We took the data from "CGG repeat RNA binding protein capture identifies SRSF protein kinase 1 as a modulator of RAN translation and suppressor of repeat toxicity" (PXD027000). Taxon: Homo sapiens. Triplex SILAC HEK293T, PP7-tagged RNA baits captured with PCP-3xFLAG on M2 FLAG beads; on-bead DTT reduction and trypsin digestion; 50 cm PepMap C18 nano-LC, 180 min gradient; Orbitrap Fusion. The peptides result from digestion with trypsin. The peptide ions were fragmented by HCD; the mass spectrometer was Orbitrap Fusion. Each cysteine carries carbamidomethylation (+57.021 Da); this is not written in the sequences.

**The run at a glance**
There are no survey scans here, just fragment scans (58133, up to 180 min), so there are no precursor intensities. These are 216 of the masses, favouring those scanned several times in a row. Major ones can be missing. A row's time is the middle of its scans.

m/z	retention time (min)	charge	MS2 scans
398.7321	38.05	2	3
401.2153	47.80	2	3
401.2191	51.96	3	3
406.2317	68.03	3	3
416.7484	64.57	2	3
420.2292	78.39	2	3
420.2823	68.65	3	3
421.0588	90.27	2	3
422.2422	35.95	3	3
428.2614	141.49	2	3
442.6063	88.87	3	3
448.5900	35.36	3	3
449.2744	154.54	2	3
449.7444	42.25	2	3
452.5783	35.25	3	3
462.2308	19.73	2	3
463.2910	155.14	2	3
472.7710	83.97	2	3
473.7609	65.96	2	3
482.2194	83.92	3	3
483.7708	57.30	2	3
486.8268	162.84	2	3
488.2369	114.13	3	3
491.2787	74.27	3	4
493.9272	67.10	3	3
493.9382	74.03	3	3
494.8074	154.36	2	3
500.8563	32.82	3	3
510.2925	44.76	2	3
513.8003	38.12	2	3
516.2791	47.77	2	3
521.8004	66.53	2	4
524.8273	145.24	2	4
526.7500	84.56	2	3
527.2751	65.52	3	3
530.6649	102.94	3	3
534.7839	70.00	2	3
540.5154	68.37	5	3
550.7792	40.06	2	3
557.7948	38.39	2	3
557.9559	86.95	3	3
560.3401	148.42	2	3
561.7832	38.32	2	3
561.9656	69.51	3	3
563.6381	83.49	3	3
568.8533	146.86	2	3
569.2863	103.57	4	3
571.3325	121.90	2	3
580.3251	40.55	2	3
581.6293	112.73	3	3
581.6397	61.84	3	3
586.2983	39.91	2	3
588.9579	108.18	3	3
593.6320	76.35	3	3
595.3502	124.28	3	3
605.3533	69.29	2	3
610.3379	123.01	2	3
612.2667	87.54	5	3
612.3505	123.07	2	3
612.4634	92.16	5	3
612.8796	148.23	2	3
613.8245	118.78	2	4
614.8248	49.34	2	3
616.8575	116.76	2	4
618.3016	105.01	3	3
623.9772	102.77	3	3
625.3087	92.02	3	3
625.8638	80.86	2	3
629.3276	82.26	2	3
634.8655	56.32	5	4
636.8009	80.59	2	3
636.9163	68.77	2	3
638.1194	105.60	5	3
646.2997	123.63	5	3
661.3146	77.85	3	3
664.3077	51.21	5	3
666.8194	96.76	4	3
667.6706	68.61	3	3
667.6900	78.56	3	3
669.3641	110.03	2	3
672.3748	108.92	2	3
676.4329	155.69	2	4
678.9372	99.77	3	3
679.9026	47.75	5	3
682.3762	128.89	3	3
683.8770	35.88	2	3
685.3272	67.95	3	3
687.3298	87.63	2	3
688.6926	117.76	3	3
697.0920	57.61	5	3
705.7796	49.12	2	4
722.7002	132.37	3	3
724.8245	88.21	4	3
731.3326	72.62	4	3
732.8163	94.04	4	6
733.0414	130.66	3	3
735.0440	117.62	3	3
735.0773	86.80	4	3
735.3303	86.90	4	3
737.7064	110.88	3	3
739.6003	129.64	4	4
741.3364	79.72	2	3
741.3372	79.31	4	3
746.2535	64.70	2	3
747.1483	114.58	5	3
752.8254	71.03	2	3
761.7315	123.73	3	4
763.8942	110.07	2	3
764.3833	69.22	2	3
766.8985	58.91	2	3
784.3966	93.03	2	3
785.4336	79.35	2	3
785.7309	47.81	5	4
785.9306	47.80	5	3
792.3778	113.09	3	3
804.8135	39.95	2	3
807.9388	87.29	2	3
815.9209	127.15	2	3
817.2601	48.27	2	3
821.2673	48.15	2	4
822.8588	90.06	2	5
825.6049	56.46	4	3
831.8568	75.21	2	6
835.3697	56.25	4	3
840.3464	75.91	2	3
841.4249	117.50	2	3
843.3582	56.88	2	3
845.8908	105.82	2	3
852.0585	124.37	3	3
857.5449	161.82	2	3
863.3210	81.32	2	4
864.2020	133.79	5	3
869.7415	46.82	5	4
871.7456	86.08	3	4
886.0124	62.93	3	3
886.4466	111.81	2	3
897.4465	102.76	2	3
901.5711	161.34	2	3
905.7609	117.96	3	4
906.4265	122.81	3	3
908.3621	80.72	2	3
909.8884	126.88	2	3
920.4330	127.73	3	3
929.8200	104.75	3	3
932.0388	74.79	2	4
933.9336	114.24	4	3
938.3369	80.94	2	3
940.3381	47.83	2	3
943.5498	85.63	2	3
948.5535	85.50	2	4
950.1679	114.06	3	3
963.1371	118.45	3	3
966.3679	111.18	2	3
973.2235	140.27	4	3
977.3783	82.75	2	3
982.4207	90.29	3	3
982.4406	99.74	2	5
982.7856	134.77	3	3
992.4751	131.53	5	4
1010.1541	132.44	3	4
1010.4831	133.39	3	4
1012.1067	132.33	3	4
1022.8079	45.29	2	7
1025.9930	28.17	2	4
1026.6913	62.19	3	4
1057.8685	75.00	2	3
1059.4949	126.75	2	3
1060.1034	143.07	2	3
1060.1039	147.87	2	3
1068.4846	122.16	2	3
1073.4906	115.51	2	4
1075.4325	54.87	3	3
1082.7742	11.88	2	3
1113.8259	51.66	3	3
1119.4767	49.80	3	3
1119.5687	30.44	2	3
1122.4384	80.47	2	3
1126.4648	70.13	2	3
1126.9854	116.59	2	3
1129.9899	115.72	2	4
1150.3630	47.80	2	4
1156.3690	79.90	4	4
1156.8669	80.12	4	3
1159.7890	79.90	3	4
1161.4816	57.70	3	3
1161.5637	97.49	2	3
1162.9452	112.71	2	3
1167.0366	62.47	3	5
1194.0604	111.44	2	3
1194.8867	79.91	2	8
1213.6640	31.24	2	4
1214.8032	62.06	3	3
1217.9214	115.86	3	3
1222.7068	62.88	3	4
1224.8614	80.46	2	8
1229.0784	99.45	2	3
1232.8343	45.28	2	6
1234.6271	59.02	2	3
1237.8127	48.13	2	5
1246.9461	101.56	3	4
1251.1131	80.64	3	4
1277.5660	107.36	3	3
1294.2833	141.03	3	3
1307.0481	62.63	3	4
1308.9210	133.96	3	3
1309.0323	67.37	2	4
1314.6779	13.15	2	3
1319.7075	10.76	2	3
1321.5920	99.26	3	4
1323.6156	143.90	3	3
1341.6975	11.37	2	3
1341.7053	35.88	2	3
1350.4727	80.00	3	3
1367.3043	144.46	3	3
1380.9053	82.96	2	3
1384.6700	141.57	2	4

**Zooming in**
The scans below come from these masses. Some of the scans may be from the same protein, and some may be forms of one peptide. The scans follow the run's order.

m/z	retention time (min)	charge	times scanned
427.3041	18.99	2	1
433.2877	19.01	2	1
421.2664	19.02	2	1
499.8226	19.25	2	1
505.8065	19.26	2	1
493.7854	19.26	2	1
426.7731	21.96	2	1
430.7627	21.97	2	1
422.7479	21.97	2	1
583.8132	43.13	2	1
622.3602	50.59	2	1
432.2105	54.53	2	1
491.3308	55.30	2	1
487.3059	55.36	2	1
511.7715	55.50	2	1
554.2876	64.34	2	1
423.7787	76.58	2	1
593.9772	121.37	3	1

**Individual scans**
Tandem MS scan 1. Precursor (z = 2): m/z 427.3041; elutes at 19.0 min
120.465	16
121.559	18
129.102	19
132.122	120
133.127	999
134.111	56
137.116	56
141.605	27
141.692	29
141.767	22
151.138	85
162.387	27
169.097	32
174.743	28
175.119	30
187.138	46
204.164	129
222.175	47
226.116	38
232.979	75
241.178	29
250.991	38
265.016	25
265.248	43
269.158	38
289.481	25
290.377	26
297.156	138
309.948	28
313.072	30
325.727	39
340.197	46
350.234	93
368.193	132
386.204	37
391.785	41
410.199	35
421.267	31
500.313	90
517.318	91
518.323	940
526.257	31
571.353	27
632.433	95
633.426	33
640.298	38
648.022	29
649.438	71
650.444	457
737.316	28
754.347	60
Candidate: AK(+4)K(+4)PAGAAK(+4)
Probability: 0.99
Protein: Histone H1.4 (H1-4, P10412)
What each peak is:
120.465	16	?
121.559	18	?
129.102	19	?
132.122	120	?
133.127	999	y1-18
134.111	56	y1-17
137.116	56	?
141.605	27	?
141.692	29	?
141.767	22	?
151.138	85	y1
162.387	27	?
169.097	32	PA internal
174.743	28	?
175.119	30	?
187.138	46	b2-17
204.164	129	b2
222.175	47	y2
226.116	38	PAG internal
232.979	75	?
241.178	29	?
250.991	38	?
265.016	25	?
265.248	43	K(+4)K(+4) internal
269.158	38	?
289.481	25	?
290.377	26	?
297.156	138	PAGA internal
309.948	28	?
313.072	30	?
325.727	39	y7(2+)
340.197	46	?
350.234	93	y4
368.193	132	PAGAA internal
386.204	37	?
391.785	41	y8(2+)
410.199	35	?
421.267	31	y5
500.313	90	?
517.318	91	?
518.323	940	y6
526.257	31	?
571.353	27	?
632.433	95	b7
633.426	33	?
640.298	38	?
648.022	29	?
649.438	71	?
650.444	457	y7
737.316	28	?
754.347	60	?

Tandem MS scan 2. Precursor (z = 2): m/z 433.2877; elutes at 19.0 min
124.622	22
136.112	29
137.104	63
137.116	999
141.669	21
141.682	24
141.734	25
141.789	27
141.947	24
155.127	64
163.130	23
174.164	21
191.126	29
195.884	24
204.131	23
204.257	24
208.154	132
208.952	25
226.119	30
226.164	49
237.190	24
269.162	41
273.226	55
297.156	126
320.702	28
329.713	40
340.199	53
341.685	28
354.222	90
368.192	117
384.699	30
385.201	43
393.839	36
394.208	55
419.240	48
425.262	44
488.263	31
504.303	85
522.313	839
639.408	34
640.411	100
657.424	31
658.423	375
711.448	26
Candidate: AK(+8)K(+8)PAGAAK(+8)
Probability: 0.99
Protein: Histone H1.4 (H1-4, P10412)
What each peak is:
124.622	22	?
136.112	29	?
137.104	63	?
137.116	999	y1-18
141.669	21	?
141.682	24	?
141.734	25	?
141.789	27	?
141.947	24	?
155.127	64	y1
163.130	23	?
174.164	21	?
191.126	29	b2-17
195.884	24	?
204.131	23	?
204.257	24	?
208.154	132	b2
208.952	25	?
226.119	30	PAG internal
226.164	49	y2
237.190	24	?
269.162	41	?
273.226	55	K(+8)K(+8) internal
297.156	126	PAGA internal
320.702	28	?
329.713	40	y7(2+)
340.199	53	?
341.685	28	?
354.222	90	y4
368.192	117	PAGAA internal
384.699	30	?
385.201	43	?
393.839	36	?
394.208	55	?
419.240	48	?
425.262	44	y5
488.263	31	?
504.303	85	?
522.313	839	y6
639.408	34	?
640.411	100	b7
657.424	31	?
658.423	375	y7
711.448	26	b8

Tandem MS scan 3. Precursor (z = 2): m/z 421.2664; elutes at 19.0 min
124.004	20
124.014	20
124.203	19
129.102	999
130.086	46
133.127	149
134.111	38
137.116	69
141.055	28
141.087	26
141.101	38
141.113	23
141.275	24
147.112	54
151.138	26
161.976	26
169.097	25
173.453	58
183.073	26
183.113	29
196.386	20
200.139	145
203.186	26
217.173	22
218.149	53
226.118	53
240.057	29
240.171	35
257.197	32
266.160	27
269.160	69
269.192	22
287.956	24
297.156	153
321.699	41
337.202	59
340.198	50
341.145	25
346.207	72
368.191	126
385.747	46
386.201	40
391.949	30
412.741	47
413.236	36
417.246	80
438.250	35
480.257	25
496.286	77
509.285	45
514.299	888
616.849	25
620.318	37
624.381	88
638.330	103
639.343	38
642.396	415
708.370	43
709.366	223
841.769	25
Candidate: AKKPAGAAK
Probability: 0.99
Protein: Histone H1.4 (H1-4, P10412)
What each peak is:
124.004	20	?
124.014	20	?
124.203	19	?
129.102	999	y1-18
130.086	46	y1-17
133.127	149	?
134.111	38	?
137.116	69	?
141.055	28	?
141.087	26	?
141.101	38	?
141.113	23	?
141.275	24	?
147.112	54	y1
151.138	26	?
161.976	26	?
169.097	25	?
173.453	58	?
183.073	26	?
183.113	29	b2-17
196.386	20	?
200.139	145	b2
203.186	26	?
217.173	22	?
218.149	53	y2
226.118	53	PAG internal
240.057	29	?
240.171	35	?
257.197	32	?
266.160	27	?
269.160	69	?
269.192	22	?
287.956	24	?
297.156	153	PAGA internal
321.699	41	y7(2+)
337.202	59	?
340.198	50	?
341.145	25	?
346.207	72	y4
368.191	126	PAGAA internal
385.747	46	y8(2+)
386.201	40	?
391.949	30	?
412.741	47	?
413.236	36	?
417.246	80	y5
438.250	35	?
480.257	25	?
496.286	77	?
509.285	45	?
514.299	888	y6
616.849	25	?
620.318	37	?
624.381	88	b7
638.330	103	?
639.343	38	?
642.396	415	y7
708.370	43	?
709.366	223	?
841.769	25	?

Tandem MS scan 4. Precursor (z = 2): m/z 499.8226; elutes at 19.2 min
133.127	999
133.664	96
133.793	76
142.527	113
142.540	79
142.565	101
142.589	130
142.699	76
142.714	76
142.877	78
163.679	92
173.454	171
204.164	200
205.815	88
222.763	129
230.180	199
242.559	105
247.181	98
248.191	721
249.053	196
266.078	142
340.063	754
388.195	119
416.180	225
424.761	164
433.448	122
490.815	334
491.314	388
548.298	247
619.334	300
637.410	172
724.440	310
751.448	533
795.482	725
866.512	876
Candidate: K(+4)AASGEAK(+4)PK(+4)
Probability: 0.99
Protein: Histone H1.4 (H1-4, P10412) (or a close relative)
What each peak is:
133.127	999	y1-18
133.664	96	?
133.793	76	?
142.527	113	?
142.540	79	?
142.565	101	?
142.589	130	?
142.699	76	?
142.714	76	?
142.877	78	?
163.679	92	?
173.454	171	?
204.164	200	b2
205.815	88	?
222.763	129	?
230.180	199	y2-18
242.559	105	?
247.181	98	?
248.191	721	y2
249.053	196	?
266.078	142	?
340.063	754	?
388.195	119	?
416.180	225	?
424.761	164	b9(2+)
433.448	122	?
490.815	334	prec-18(2+)
491.314	388	prec-17(2+)
548.298	247	b6
619.334	300	b7
637.410	172	y6
724.440	310	y7
751.448	533	b8
795.482	725	y8
866.512	876	y9

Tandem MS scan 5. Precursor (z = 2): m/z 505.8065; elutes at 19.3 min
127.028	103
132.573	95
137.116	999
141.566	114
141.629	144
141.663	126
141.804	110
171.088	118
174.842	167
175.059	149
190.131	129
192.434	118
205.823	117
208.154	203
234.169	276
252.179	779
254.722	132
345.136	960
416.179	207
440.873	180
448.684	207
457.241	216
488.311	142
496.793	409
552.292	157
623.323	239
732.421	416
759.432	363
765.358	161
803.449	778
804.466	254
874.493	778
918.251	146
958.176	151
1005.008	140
Candidate: K(+8)AASGEAK(+8)PK(+8)
Probability: 0.99
Protein: Histone H1.4 (H1-4, P10412) (or a close relative)
What each peak is:
127.028	103	?
132.573	95	?
137.116	999	y1-18
141.566	114	?
141.629	144	?
141.663	126	?
141.804	110	?
171.088	118	?
174.842	167	?
175.059	149	?
190.131	129	?
192.434	118	?
205.823	117	?
208.154	203	b2
234.169	276	y2-18
252.179	779	y2
254.722	132	?
345.136	960	?
416.179	207	?
440.873	180	?
448.684	207	?
457.241	216	?
488.311	142	?
496.793	409	prec-18(2+)
552.292	157	b6
623.323	239	b7
732.421	416	y7
759.432	363	b8
765.358	161	?
803.449	778	y8
804.466	254	?
874.493	778	y9
918.251	146	?
958.176	151	?
1005.008	140	?

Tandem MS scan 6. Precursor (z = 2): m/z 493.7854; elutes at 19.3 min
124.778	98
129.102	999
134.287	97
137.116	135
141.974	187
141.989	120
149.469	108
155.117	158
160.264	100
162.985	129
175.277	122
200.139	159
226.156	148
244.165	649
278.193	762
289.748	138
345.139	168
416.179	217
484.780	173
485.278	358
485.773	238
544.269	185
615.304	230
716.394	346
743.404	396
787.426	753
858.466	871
Candidate: KAASGEAKPK
Probability: 0.99
Protein: Histone H1.4 (H1-4, P10412) (or a close relative)
What each peak is:
124.778	98	?
129.102	999	y1-18
134.287	97	?
137.116	135	?
141.974	187	?
141.989	120	?
149.469	108	?
155.117	158	?
160.264	100	?
162.985	129	?
175.277	122	?
200.139	159	b2
226.156	148	y2-18
244.165	649	y2
278.193	762	?
289.748	138	?
345.139	168	ASGE internal
416.179	217	?
484.780	173	prec-18(2+)
485.278	358	?
485.773	238	?
544.269	185	b6
615.304	230	b7
716.394	346	y7
743.404	396	b8
787.426	753	y8
858.466	871	y9

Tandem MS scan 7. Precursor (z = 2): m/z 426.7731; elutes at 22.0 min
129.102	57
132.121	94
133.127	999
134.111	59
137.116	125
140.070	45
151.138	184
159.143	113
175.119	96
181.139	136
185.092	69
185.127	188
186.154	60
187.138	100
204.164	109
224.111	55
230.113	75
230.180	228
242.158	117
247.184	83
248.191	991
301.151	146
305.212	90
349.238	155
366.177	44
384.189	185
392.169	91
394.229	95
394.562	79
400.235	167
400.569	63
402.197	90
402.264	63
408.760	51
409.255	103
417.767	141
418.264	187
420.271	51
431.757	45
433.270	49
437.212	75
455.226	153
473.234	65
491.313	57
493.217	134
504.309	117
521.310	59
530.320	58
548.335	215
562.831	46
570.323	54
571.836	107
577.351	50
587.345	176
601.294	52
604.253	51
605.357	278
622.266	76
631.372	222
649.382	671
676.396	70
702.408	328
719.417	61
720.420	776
Candidate: K(+4)ATGAATPK(+4)
Probability: 0.99
Protein: Histone H1.4 (H1-4, P10412)
What each peak is:
129.102	57	?
132.121	94	?
133.127	999	y1-18
134.111	59	y1-17
137.116	125	?
140.070	45	?
151.138	184	y1
159.143	113	?
175.119	96	?
181.139	136	?
185.092	69	?
185.127	188	?
186.154	60	b2-18
187.138	100	b2-17
204.164	109	b2
224.111	55	?
230.113	75	ATG internal
230.180	228	y2-18
242.158	117	?
247.184	83	?
248.191	991	y2
301.151	146	ATGA internal
305.212	90	b3
349.238	155	y3
366.177	44	?
384.189	185	?
392.169	91	?
394.229	95	?
394.562	79	?
400.235	167	?
400.569	63	?
402.197	90	?
402.264	63	y4-18
408.760	51	?
409.255	103	?
417.767	141	prec-18(2+)
418.264	187	prec-17(2+)
420.271	51	y4
431.757	45	?
433.270	49	b5
437.212	75	?
455.226	153	?
473.234	65	?
491.313	57	y5
493.217	134	?
504.309	117	b6
521.310	59	?
530.320	58	y6-18
548.335	215	y6
562.831	46	?
570.323	54	?
571.836	107	?
577.351	50	?
587.345	176	b7-18
601.294	52	?
604.253	51	?
605.357	278	b7
622.266	76	?
631.372	222	y7-18
649.382	671	y7
676.396	70	?
702.408	328	b8
719.417	61	?
720.420	776	y8

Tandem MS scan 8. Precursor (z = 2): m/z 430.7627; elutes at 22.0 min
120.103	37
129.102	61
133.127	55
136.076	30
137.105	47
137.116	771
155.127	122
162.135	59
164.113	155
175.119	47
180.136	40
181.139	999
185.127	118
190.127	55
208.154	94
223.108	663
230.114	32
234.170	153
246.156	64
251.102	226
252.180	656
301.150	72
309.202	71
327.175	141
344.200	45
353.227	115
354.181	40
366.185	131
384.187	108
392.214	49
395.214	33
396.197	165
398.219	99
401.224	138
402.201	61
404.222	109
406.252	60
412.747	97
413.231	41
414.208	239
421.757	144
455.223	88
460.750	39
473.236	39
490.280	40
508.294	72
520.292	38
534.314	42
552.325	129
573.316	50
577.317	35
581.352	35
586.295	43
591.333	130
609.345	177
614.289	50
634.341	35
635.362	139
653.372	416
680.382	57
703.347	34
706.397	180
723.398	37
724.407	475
Candidate: K(+8)ATGAATPK(+8)
Probability: 0.99
Protein: Histone H1.4 (H1-4, P10412)
What each peak is:
120.103	37	?
129.102	61	?
133.127	55	?
136.076	30	?
137.105	47	?
137.116	771	y1-18
155.127	122	y1
162.135	59	?
164.113	155	?
175.119	47	?
180.136	40	?
181.139	999	?
185.127	118	?
190.127	55	?
208.154	94	b2
223.108	663	?
230.114	32	ATG internal
234.170	153	y2-18
246.156	64	?
251.102	226	?
252.180	656	y2
301.150	72	ATGA internal
309.202	71	b3
327.175	141	?
344.200	45	?
353.227	115	y3
354.181	40	?
366.185	131	?
384.187	108	?
392.214	49	?
395.214	33	?
396.197	165	?
398.219	99	?
401.224	138	?
402.201	61	?
404.222	109	?
406.252	60	y4-18
412.747	97	?
413.231	41	?
414.208	239	?
421.757	144	prec-18(2+)
455.223	88	?
460.750	39	?
473.236	39	?
490.280	40	?
508.294	72	b6
520.292	38	?
534.314	42	y6-18
552.325	129	y6
573.316	50	?
577.317	35	?
581.352	35	a7
586.295	43	?
591.333	130	b7-18
609.345	177	b7
614.289	50	?
634.341	35	?
635.362	139	y7-18
653.372	416	y7
680.382	57	?
703.347	34	?
706.397	180	b8
723.398	37	?
724.407	475	y8

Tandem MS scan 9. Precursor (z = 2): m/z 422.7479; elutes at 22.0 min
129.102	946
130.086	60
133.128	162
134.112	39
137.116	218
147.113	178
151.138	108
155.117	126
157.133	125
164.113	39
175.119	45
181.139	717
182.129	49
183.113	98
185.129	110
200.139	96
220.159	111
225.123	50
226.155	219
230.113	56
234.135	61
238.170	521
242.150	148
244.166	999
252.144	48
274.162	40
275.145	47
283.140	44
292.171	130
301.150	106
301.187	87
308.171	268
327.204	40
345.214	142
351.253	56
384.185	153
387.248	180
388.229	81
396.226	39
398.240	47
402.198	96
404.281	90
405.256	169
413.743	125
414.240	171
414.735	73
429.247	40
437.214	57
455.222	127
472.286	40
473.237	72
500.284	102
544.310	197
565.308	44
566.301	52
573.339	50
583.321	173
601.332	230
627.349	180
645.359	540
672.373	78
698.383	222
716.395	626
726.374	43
Candidate: KATGAATPK
Probability: 0.99
Protein: Histone H1.4 (H1-4, P10412)
What each peak is:
129.102	946	y1-18
130.086	60	y1-17
133.128	162	?
134.112	39	?
137.116	218	?
147.113	178	y1
151.138	108	?
155.117	126	?
157.133	125	?
164.113	39	?
175.119	45	?
181.139	717	?
182.129	49	b2-18
183.113	98	b2-17
185.129	110	?
200.139	96	b2
220.159	111	?
225.123	50	?
226.155	219	y2-18
230.113	56	ATG internal
234.135	61	?
238.170	521	?
242.150	148	?
244.166	999	y2
252.144	48	?
274.162	40	?
275.145	47	?
283.140	44	?
292.171	130	?
301.150	106	ATGA internal
301.187	87	b3
308.171	268	?
327.204	40	y3-18
345.214	142	y3
351.253	56	?
384.185	153	?
387.248	180	?
388.229	81	?
396.226	39	?
398.240	47	y4-18
402.198	96	?
404.281	90	?
405.256	169	?
413.743	125	prec-18(2+)
414.240	171	?
414.735	73	?
429.247	40	b5
437.214	57	?
455.222	127	?
472.286	40	a6
473.237	72	?
500.284	102	b6
544.310	197	y6
565.308	44	?
566.301	52	?
573.339	50	a7
583.321	173	b7-18
601.332	230	b7
627.349	180	y7-18
645.359	540	y7
672.373	78	?
698.383	222	b8
716.395	626	y8
726.374	43	?

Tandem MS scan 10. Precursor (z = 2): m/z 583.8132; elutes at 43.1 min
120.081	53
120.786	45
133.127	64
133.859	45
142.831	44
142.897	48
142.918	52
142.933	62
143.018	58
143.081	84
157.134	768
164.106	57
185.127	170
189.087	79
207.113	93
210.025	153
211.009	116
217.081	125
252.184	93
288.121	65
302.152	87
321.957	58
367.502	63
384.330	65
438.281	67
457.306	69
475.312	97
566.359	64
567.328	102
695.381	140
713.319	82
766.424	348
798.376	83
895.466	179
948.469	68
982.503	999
Candidate: AISEAQESVTK(+4)
Probability: 0.99
Protein: Zinc finger CCCH domain-containing protein 14 (ZC3H14, Q6PJT7)
What each peak is:
120.081	53	?
120.786	45	?
133.127	64	y1-18
133.859	45	?
142.831	44	?
142.897	48	?
142.918	52	?
142.933	62	?
143.018	58	?
143.081	84	?
157.134	768	a2
164.106	57	?
185.127	170	b2
189.087	79	SE-28 internal
207.113	93	?
210.025	153	?
211.009	116	?
217.081	125	SE internal
252.184	93	y2
288.121	65	SEA internal
302.152	87	?
321.957	58	?
367.502	63	?
384.330	65	?
438.281	67	y4
457.306	69	?
475.312	97	?
566.359	64	?
567.328	102	y5
695.381	140	y6
713.319	82	?
766.424	348	y7
798.376	83	b8-18
895.466	179	y8
948.469	68	?
982.503	999	y9

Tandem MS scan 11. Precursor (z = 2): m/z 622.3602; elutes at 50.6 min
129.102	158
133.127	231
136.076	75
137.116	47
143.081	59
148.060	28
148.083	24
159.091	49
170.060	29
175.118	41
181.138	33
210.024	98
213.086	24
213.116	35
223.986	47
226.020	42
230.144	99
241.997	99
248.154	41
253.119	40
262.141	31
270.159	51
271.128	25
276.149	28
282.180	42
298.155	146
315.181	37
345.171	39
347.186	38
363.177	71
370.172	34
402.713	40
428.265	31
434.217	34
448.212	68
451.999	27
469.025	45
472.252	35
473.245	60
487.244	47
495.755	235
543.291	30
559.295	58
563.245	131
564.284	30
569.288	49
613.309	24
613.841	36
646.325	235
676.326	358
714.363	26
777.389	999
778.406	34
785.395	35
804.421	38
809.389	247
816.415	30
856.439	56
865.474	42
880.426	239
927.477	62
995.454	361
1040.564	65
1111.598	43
Candidate: K(+4)ALAAAGYDVEK(+4)
Probability: 0.90
Protein: Histone H1.4 (H1-4, P10412) (or a close relative)
What each peak is:
129.102	158	?
133.127	231	y1-18
136.076	75	immonium Y
137.116	47	?
143.081	59	?
148.060	28	?
148.083	24	?
159.091	49	?
170.060	29	?
175.118	41	?
181.138	33	?
210.024	98	?
213.086	24	?
213.116	35	?
223.986	47	?
226.020	42	?
230.144	99	?
241.997	99	?
248.154	41	?
253.119	40	?
262.141	31	?
270.159	51	?
271.128	25	?
276.149	28	?
282.180	42	?
298.155	146	?
315.181	37	?
345.171	39	?
347.186	38	?
363.177	71	?
370.172	34	?
402.713	40	?
428.265	31	?
434.217	34	?
448.212	68	?
451.999	27	?
469.025	45	?
472.252	35	?
473.245	60	?
487.244	47	?
495.755	235	?
543.291	30	?
559.295	58	?
563.245	131	?
564.284	30	?
569.288	49	?
613.309	24	?
613.841	36	?
646.325	235	?
676.326	358	?
714.363	26	y6
777.389	999	?
778.406	34	?
785.395	35	y7
804.421	38	?
809.389	247	?
816.415	30	?
856.439	56	y8
865.474	42	b9
880.426	239	?
927.477	62	y9
995.454	361	?
1040.564	65	y10
1111.598	43	y11

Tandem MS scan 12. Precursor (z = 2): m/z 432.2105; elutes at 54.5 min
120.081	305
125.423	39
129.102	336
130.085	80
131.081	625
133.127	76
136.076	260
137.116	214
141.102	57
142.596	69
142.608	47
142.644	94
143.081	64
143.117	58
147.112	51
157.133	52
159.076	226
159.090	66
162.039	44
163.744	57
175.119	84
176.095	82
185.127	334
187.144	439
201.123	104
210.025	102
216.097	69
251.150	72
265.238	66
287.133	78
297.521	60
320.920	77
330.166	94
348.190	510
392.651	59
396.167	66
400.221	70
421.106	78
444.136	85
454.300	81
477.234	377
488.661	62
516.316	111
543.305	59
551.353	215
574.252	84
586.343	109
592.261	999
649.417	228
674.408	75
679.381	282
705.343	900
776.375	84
Candidate: SALDEYR(+10)
Probability: 0.99
Protein: Active regulator of SIRT1 (RPS19BP1, Q86WX3)
What each peak is:
120.081	305	?
125.423	39	?
129.102	336	?
130.085	80	?
131.081	625	a2
133.127	76	?
136.076	260	immonium Y
137.116	214	?
141.102	57	?
142.596	69	?
142.608	47	?
142.644	94	?
143.081	64	?
143.117	58	?
147.112	51	?
157.133	52	?
159.076	226	b2
159.090	66	?
162.039	44	?
163.744	57	?
175.119	84	?
176.095	82	?
185.127	334	y1
187.144	439	?
201.123	104	?
210.025	102	?
216.097	69	?
251.150	72	?
265.238	66	?
287.133	78	?
297.521	60	?
320.920	77	?
330.166	94	?
348.190	510	y2
392.651	59	?
396.167	66	?
400.221	70	?
421.106	78	?
444.136	85	?
454.300	81	?
477.234	377	y3
488.661	62	?
516.316	111	?
543.305	59	?
551.353	215	?
574.252	84	y4-18
586.343	109	?
592.261	999	y4
649.417	228	?
674.408	75	?
679.381	282	?
705.343	900	y5
776.375	84	y6

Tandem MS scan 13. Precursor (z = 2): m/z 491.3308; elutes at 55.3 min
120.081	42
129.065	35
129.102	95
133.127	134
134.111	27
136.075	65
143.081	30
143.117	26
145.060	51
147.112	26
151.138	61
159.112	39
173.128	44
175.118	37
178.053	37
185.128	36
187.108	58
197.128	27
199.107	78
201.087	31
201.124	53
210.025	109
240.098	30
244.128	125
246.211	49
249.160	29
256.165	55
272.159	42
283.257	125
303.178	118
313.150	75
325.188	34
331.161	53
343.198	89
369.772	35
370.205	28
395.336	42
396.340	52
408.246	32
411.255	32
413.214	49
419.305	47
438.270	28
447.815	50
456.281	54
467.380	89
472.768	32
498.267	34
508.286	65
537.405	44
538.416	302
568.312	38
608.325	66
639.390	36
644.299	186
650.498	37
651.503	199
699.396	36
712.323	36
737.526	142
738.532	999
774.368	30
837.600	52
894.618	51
Candidate: SGVSLAALK(+4)K(+4)
Probability: 0.99
Protein: Histone H1.4 (H1-4, P10412) (or a close relative)
What each peak is:
120.081	42	?
129.065	35	?
129.102	95	?
133.127	134	y1-18
134.111	27	y1-17
136.075	65	?
143.081	30	AA internal
143.117	26	?
145.060	51	b2
147.112	26	?
151.138	61	y1
159.112	39	VS-28 internal
173.128	44	SL-28 internal
175.118	37	?
178.053	37	?
185.128	36	LA internal
187.108	58	VS internal
197.128	27	?
199.107	78	?
201.087	31	?
201.124	53	SL internal
210.025	109	?
240.098	30	?
244.128	125	b3
246.211	49	LK(+4) internal
249.160	29	?
256.165	55	LAA internal
272.159	42	SLA internal
283.257	125	y2
303.178	118	?
313.150	75	b4-18
325.188	34	?
331.161	53	b4
343.198	89	SLAA internal
369.772	35	y7(2+)
370.205	28	?
395.336	42	?
396.340	52	y3
408.246	32	?
411.255	32	?
413.214	49	?
419.305	47	y8(2+)
438.270	28	?
447.815	50	y9(2+)
456.281	54	?
467.380	89	y4
472.768	32	?
498.267	34	?
508.286	65	?
537.405	44	?
538.416	302	y5
568.312	38	b7-18
608.325	66	?
639.390	36	?
644.299	186	?
650.498	37	?
651.503	199	y6
699.396	36	b8
712.323	36	?
737.526	142	?
738.532	999	y7
774.368	30	?
837.600	52	y8
894.618	51	y9

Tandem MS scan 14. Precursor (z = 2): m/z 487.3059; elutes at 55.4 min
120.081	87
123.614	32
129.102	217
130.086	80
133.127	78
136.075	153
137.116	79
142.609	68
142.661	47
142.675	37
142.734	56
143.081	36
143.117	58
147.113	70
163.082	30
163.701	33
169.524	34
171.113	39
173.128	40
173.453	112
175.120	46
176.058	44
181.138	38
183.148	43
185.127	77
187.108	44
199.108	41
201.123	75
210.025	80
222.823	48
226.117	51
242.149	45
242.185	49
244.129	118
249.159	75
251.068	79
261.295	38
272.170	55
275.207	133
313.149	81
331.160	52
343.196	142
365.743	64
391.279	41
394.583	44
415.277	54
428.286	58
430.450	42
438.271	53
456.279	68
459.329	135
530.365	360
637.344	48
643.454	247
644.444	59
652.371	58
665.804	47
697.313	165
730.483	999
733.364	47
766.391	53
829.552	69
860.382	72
Relative to scan 13, the neutral mass is about 8.05 Da lighter. The peaks in common include scan 13's b3 and b4. Moved by the same mass: scan 13's y2 to 275.207, y4 to 459.329, y5 to 530.365, y6 to 643.454, y7 to 730.483.
Candidate: SGVSLAALKK
Probability: 0.99
Protein: Histone H1.4 (H1-4, P10412) (or a close relative)
What each peak is:
120.081	87	?
123.614	32	?
129.102	217	y1-18
130.086	80	y1-17
133.127	78	?
136.075	153	?
137.116	79	?
142.609	68	?
142.661	47	?
142.675	37	?
142.734	56	?
143.081	36	AA internal
143.117	58	?
147.113	70	y1
163.082	30	?
163.701	33	?
169.524	34	?
171.113	39	?
173.128	40	SL-28 internal
173.453	112	?
175.120	46	?
176.058	44	?
181.138	38	?
183.148	43	?
185.127	77	LA internal
187.108	44	VS internal
199.108	41	?
201.123	75	SL internal
210.025	80	?
222.823	48	?
226.117	51	b3-18
242.149	45	?
242.185	49	LK internal
244.129	118	b3
249.159	75	?
251.068	79	?
261.295	38	?
272.170	55	?
275.207	133	y2
313.149	81	b4-18
331.160	52	b4
343.196	142	SLAA internal
365.743	64	y7(2+)
391.279	41	?
394.583	44	?
415.277	54	y8(2+)
428.286	58	?
430.450	42	?
438.271	53	?
456.279	68	?
459.329	135	y4
530.365	360	y5
637.344	48	?
643.454	247	y6
644.444	59	?
652.371	58	?
665.804	47	?
697.313	165	?
730.483	999	y7
733.364	47	?
766.391	53	?
829.552	69	y8
860.382	72	?

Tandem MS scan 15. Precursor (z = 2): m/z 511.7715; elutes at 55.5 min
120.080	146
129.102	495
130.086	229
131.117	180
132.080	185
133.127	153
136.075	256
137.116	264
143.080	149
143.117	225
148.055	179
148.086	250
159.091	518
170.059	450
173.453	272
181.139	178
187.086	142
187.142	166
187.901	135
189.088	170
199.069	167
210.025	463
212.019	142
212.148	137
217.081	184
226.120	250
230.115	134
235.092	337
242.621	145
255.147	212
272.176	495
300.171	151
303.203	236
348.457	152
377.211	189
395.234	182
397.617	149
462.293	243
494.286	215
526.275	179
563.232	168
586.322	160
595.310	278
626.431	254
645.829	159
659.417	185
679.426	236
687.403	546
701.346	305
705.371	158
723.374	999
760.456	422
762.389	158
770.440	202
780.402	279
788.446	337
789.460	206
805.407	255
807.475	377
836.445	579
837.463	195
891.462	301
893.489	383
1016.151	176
Candidate: WIR(+6)PQTSE
Probability: 0.98
Protein: Zinc finger CCCH domain-containing protein 14 (ZC3H14, Q6PJT7)
What each peak is:
120.080	146	?
129.102	495	?
130.086	229	?
131.117	180	?
132.080	185	?
133.127	153	?
136.075	256	?
137.116	264	?
143.080	149	?
143.117	225	?
148.055	179	?
148.086	250	?
159.091	518	immonium W
170.059	450	?
173.453	272	?
181.139	178	?
187.086	142	?
187.142	166	?
187.901	135	?
189.088	170	?
199.069	167	?
210.025	463	?
212.019	142	?
212.148	137	?
217.081	184	y2-18
226.120	250	?
230.115	134	?
235.092	337	y2
242.621	145	?
255.147	212	?
272.176	495	a2
300.171	151	b2
303.203	236	?
348.457	152	?
377.211	189	?
395.234	182	?
397.617	149	?
462.293	243	b3
494.286	215	?
526.275	179	?
563.232	168	?
586.322	160	?
595.310	278	?
626.431	254	?
645.829	159	?
659.417	185	?
679.426	236	?
687.403	546	b5
701.346	305	?
705.371	158	y6-18
723.374	999	y6
760.456	422	a6
762.389	158	?
770.440	202	b6-18
780.402	279	?
788.446	337	b6
789.460	206	?
805.407	255	?
807.475	377	?
836.445	579	y7
837.463	195	?
891.462	301	?
893.489	383	?
1016.151	176	?

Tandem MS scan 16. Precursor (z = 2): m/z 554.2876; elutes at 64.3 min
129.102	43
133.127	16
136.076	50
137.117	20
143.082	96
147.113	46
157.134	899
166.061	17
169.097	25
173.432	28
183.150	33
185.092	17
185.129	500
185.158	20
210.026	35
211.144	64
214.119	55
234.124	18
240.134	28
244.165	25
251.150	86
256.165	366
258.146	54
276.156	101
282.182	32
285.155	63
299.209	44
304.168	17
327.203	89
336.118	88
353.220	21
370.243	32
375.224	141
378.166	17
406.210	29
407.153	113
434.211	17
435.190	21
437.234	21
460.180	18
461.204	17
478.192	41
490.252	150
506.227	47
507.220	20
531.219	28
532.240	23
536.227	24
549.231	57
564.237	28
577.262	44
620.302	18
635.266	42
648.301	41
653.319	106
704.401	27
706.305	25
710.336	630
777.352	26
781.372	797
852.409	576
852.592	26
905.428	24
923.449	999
Candidate: ALAAAGYDVEK
Probability: 0.99
Protein: Histone H1.4 (H1-4, P10412) (or a close relative)
What each peak is:
129.102	43	y1-18
133.127	16	?
136.076	50	immonium Y
137.117	20	?
143.082	96	AA internal
147.113	46	y1
157.134	899	a2
166.061	17	?
169.097	25	?
173.432	28	?
183.150	33	?
185.092	17	?
185.129	500	b2
185.158	20	?
210.026	35	?
211.144	64	?
214.119	55	AAA internal
234.124	18	?
240.134	28	?
244.165	25	?
251.150	86	?
256.165	366	b3
258.146	54	y2-18
276.156	101	y2
282.182	32	?
285.155	63	?
299.209	44	a4
304.168	17	?
327.203	89	b4
336.118	88	GYD internal
353.220	21	?
370.243	32	?
375.224	141	y3
378.166	17	YDV internal
406.210	29	?
407.153	113	AGYD internal
434.211	17	?
435.190	21	GYDV internal
437.234	21	?
460.180	18	?
461.204	17	?
478.192	41	?
490.252	150	y4
506.227	47	?
507.220	20	?
531.219	28	?
532.240	23	?
536.227	24	?
549.231	57	?
564.237	28	?
577.262	44	?
620.302	18	?
635.266	42	?
648.301	41	?
653.319	106	y5
704.401	27	?
706.305	25	?
710.336	630	y6
777.352	26	?
781.372	797	y7
852.409	576	y8
852.592	26	?
905.428	24	y9-18
923.449	999	y9

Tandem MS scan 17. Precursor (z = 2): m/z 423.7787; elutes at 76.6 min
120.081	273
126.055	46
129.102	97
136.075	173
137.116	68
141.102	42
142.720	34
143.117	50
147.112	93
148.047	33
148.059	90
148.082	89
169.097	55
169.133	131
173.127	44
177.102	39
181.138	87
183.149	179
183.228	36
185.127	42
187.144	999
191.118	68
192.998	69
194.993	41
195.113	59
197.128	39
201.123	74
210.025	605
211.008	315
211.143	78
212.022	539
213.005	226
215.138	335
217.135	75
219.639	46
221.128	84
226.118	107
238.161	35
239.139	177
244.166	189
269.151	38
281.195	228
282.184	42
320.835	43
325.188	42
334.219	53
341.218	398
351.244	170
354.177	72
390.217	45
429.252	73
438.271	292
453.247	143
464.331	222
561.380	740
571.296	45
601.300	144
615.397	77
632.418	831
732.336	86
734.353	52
Candidate: TIAPIIGR(+6)
Probability: 0.99
Protein: Cell division cycle 5-like protein (CDC5L, Q99459)
What each peak is:
120.081	273	?
126.055	46	?
129.102	97	?
136.075	173	?
137.116	68	?
141.102	42	?
142.720	34	?
143.117	50	?
147.112	93	?
148.047	33	?
148.059	90	?
148.082	89	?
169.097	55	?
169.133	131	?
173.127	44	?
177.102	39	?
181.138	87	y1
183.149	179	?
183.228	36	?
185.127	42	?
187.144	999	a2
191.118	68	?
192.998	69	?
194.993	41	?
195.113	59	?
197.128	39	b2-18
201.123	74	?
210.025	605	?
211.008	315	?
211.143	78	?
212.022	539	?
213.005	226	?
215.138	335	b2
217.135	75	?
219.639	46	?
221.128	84	?
226.118	107	?
238.161	35	y2
239.139	177	?
244.166	189	?
269.151	38	?
281.195	228	y5(2+)
282.184	42	?
320.835	43	?
325.188	42	?
334.219	53	y3-17
341.218	398	?
351.244	170	y3
354.177	72	?
390.217	45	?
429.252	73	?
438.271	292	?
453.247	143	?
464.331	222	y4
561.380	740	y5
571.296	45	?
601.300	144	?
615.397	77	y6-17
632.418	831	y6
732.336	86	?
734.353	52	?

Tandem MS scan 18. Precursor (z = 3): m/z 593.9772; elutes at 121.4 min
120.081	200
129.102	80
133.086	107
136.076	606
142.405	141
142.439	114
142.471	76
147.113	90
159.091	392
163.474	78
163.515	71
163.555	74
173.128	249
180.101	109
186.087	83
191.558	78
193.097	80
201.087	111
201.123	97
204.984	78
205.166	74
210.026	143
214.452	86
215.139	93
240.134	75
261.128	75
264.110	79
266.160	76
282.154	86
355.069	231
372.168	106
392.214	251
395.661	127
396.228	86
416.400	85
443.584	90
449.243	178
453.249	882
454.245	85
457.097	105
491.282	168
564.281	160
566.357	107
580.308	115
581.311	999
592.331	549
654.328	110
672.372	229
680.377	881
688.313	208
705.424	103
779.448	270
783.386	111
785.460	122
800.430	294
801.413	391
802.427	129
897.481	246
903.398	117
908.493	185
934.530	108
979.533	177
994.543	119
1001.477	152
Candidate: TSQEELLAEVVQGQSR(+6)
Probability: 0.99
Protein: Zinc finger CCCH domain-containing protein 14 (ZC3H14, Q6PJT7)
What each peak is:
120.081	200	?
129.102	80	?
133.086	107	?
136.076	606	?
142.405	141	?
142.439	114	?
142.471	76	?
147.113	90	?
159.091	392	?
163.474	78	?
163.515	71	?
163.555	74	?
173.128	249	?
180.101	109	?
186.087	83	?
191.558	78	?
193.097	80	?
201.087	111	?
201.123	97	?
204.984	78	?
205.166	74	?
210.026	143	?
214.452	86	?
215.139	93	?
240.134	75	?
261.128	75	?
264.110	79	?
266.160	76	?
282.154	86	y5-18(2+)
355.069	231	?
372.168	106	?
392.214	251	?
395.661	127	?
396.228	86	y3
416.400	85	?
443.584	90	?
449.243	178	?
453.249	882	y4
454.245	85	?
457.097	105	?
491.282	168	?
564.281	160	y5-17
566.357	107	?
580.308	115	?
581.311	999	y5
592.331	549	?
654.328	110	?
672.372	229	?
680.377	881	y6
688.313	208	b6
705.424	103	?
779.448	270	y7
783.386	111	b7-18
785.460	122	?
800.430	294	?
801.413	391	b7
802.427	129	?
897.481	246	?
903.398	117	?
908.493	185	y8
934.530	108	?
979.533	177	y9
994.543	119	?
1001.477	152	b9

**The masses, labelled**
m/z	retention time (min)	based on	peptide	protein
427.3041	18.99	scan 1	AK(+4)K(+4)PAGAAK(+4)	H1-4
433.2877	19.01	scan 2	AK(+8)K(+8)PAGAAK(+8)	H1-4
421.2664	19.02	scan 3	AKKPAGAAK	H1-4
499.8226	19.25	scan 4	K(+4)AASGEAK(+4)PK(+4)	H1-4 (or a close relative)
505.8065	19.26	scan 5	K(+8)AASGEAK(+8)PK(+8)	H1-4 (or a close relative)
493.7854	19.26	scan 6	KAASGEAKPK	H1-4 (or a close relative)
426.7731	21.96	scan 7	K(+4)ATGAATPK(+4)	H1-4
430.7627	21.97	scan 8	K(+8)ATGAATPK(+8)	H1-4
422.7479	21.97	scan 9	KATGAATPK	H1-4
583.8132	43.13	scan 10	AISEAQESVTK(+4)	ZC3H14
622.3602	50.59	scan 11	K(+4)ALAAAGYDVEK(+4)	H1-4 (or a close relative)
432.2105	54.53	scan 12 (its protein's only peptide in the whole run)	SALDEYR(+10)	RPS19BP1 (rests on one peptide)
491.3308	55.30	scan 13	SGVSLAALK(+4)K(+4)	H1-4 (or a close relative)
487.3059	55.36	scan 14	SGVSLAALKK	H1-4 (or a close relative)
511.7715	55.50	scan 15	WIR(+6)PQTSE	ZC3H14
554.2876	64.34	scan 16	ALAAAGYDVEK	H1-4 (or a close relative)
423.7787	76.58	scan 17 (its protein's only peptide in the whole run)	TIAPIIGR(+6)	CDC5L (rests on one peptide)
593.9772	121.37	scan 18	TSQEELLAEVVQGQSR(+6)	ZC3H14

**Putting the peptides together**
- Scans 1, 2, 3, 4, 5, 6, 7, 8, 9, 11, 13, 14 and 16: 6 peptides of Histone H1.4 (H1-4, P10412). These scans cover residues 55-75, 110-119, 128-136 and 140-148 of its 219 residues. 4 of the peptides could also come from a close relative.
- Scans 10, 15 and 18: 3 peptides of Zinc finger CCCH domain-containing protein 14 (ZC3H14, Q6PJT7). These scans cover residues 358-368, 389-404 and 729-736 of its 736 residues.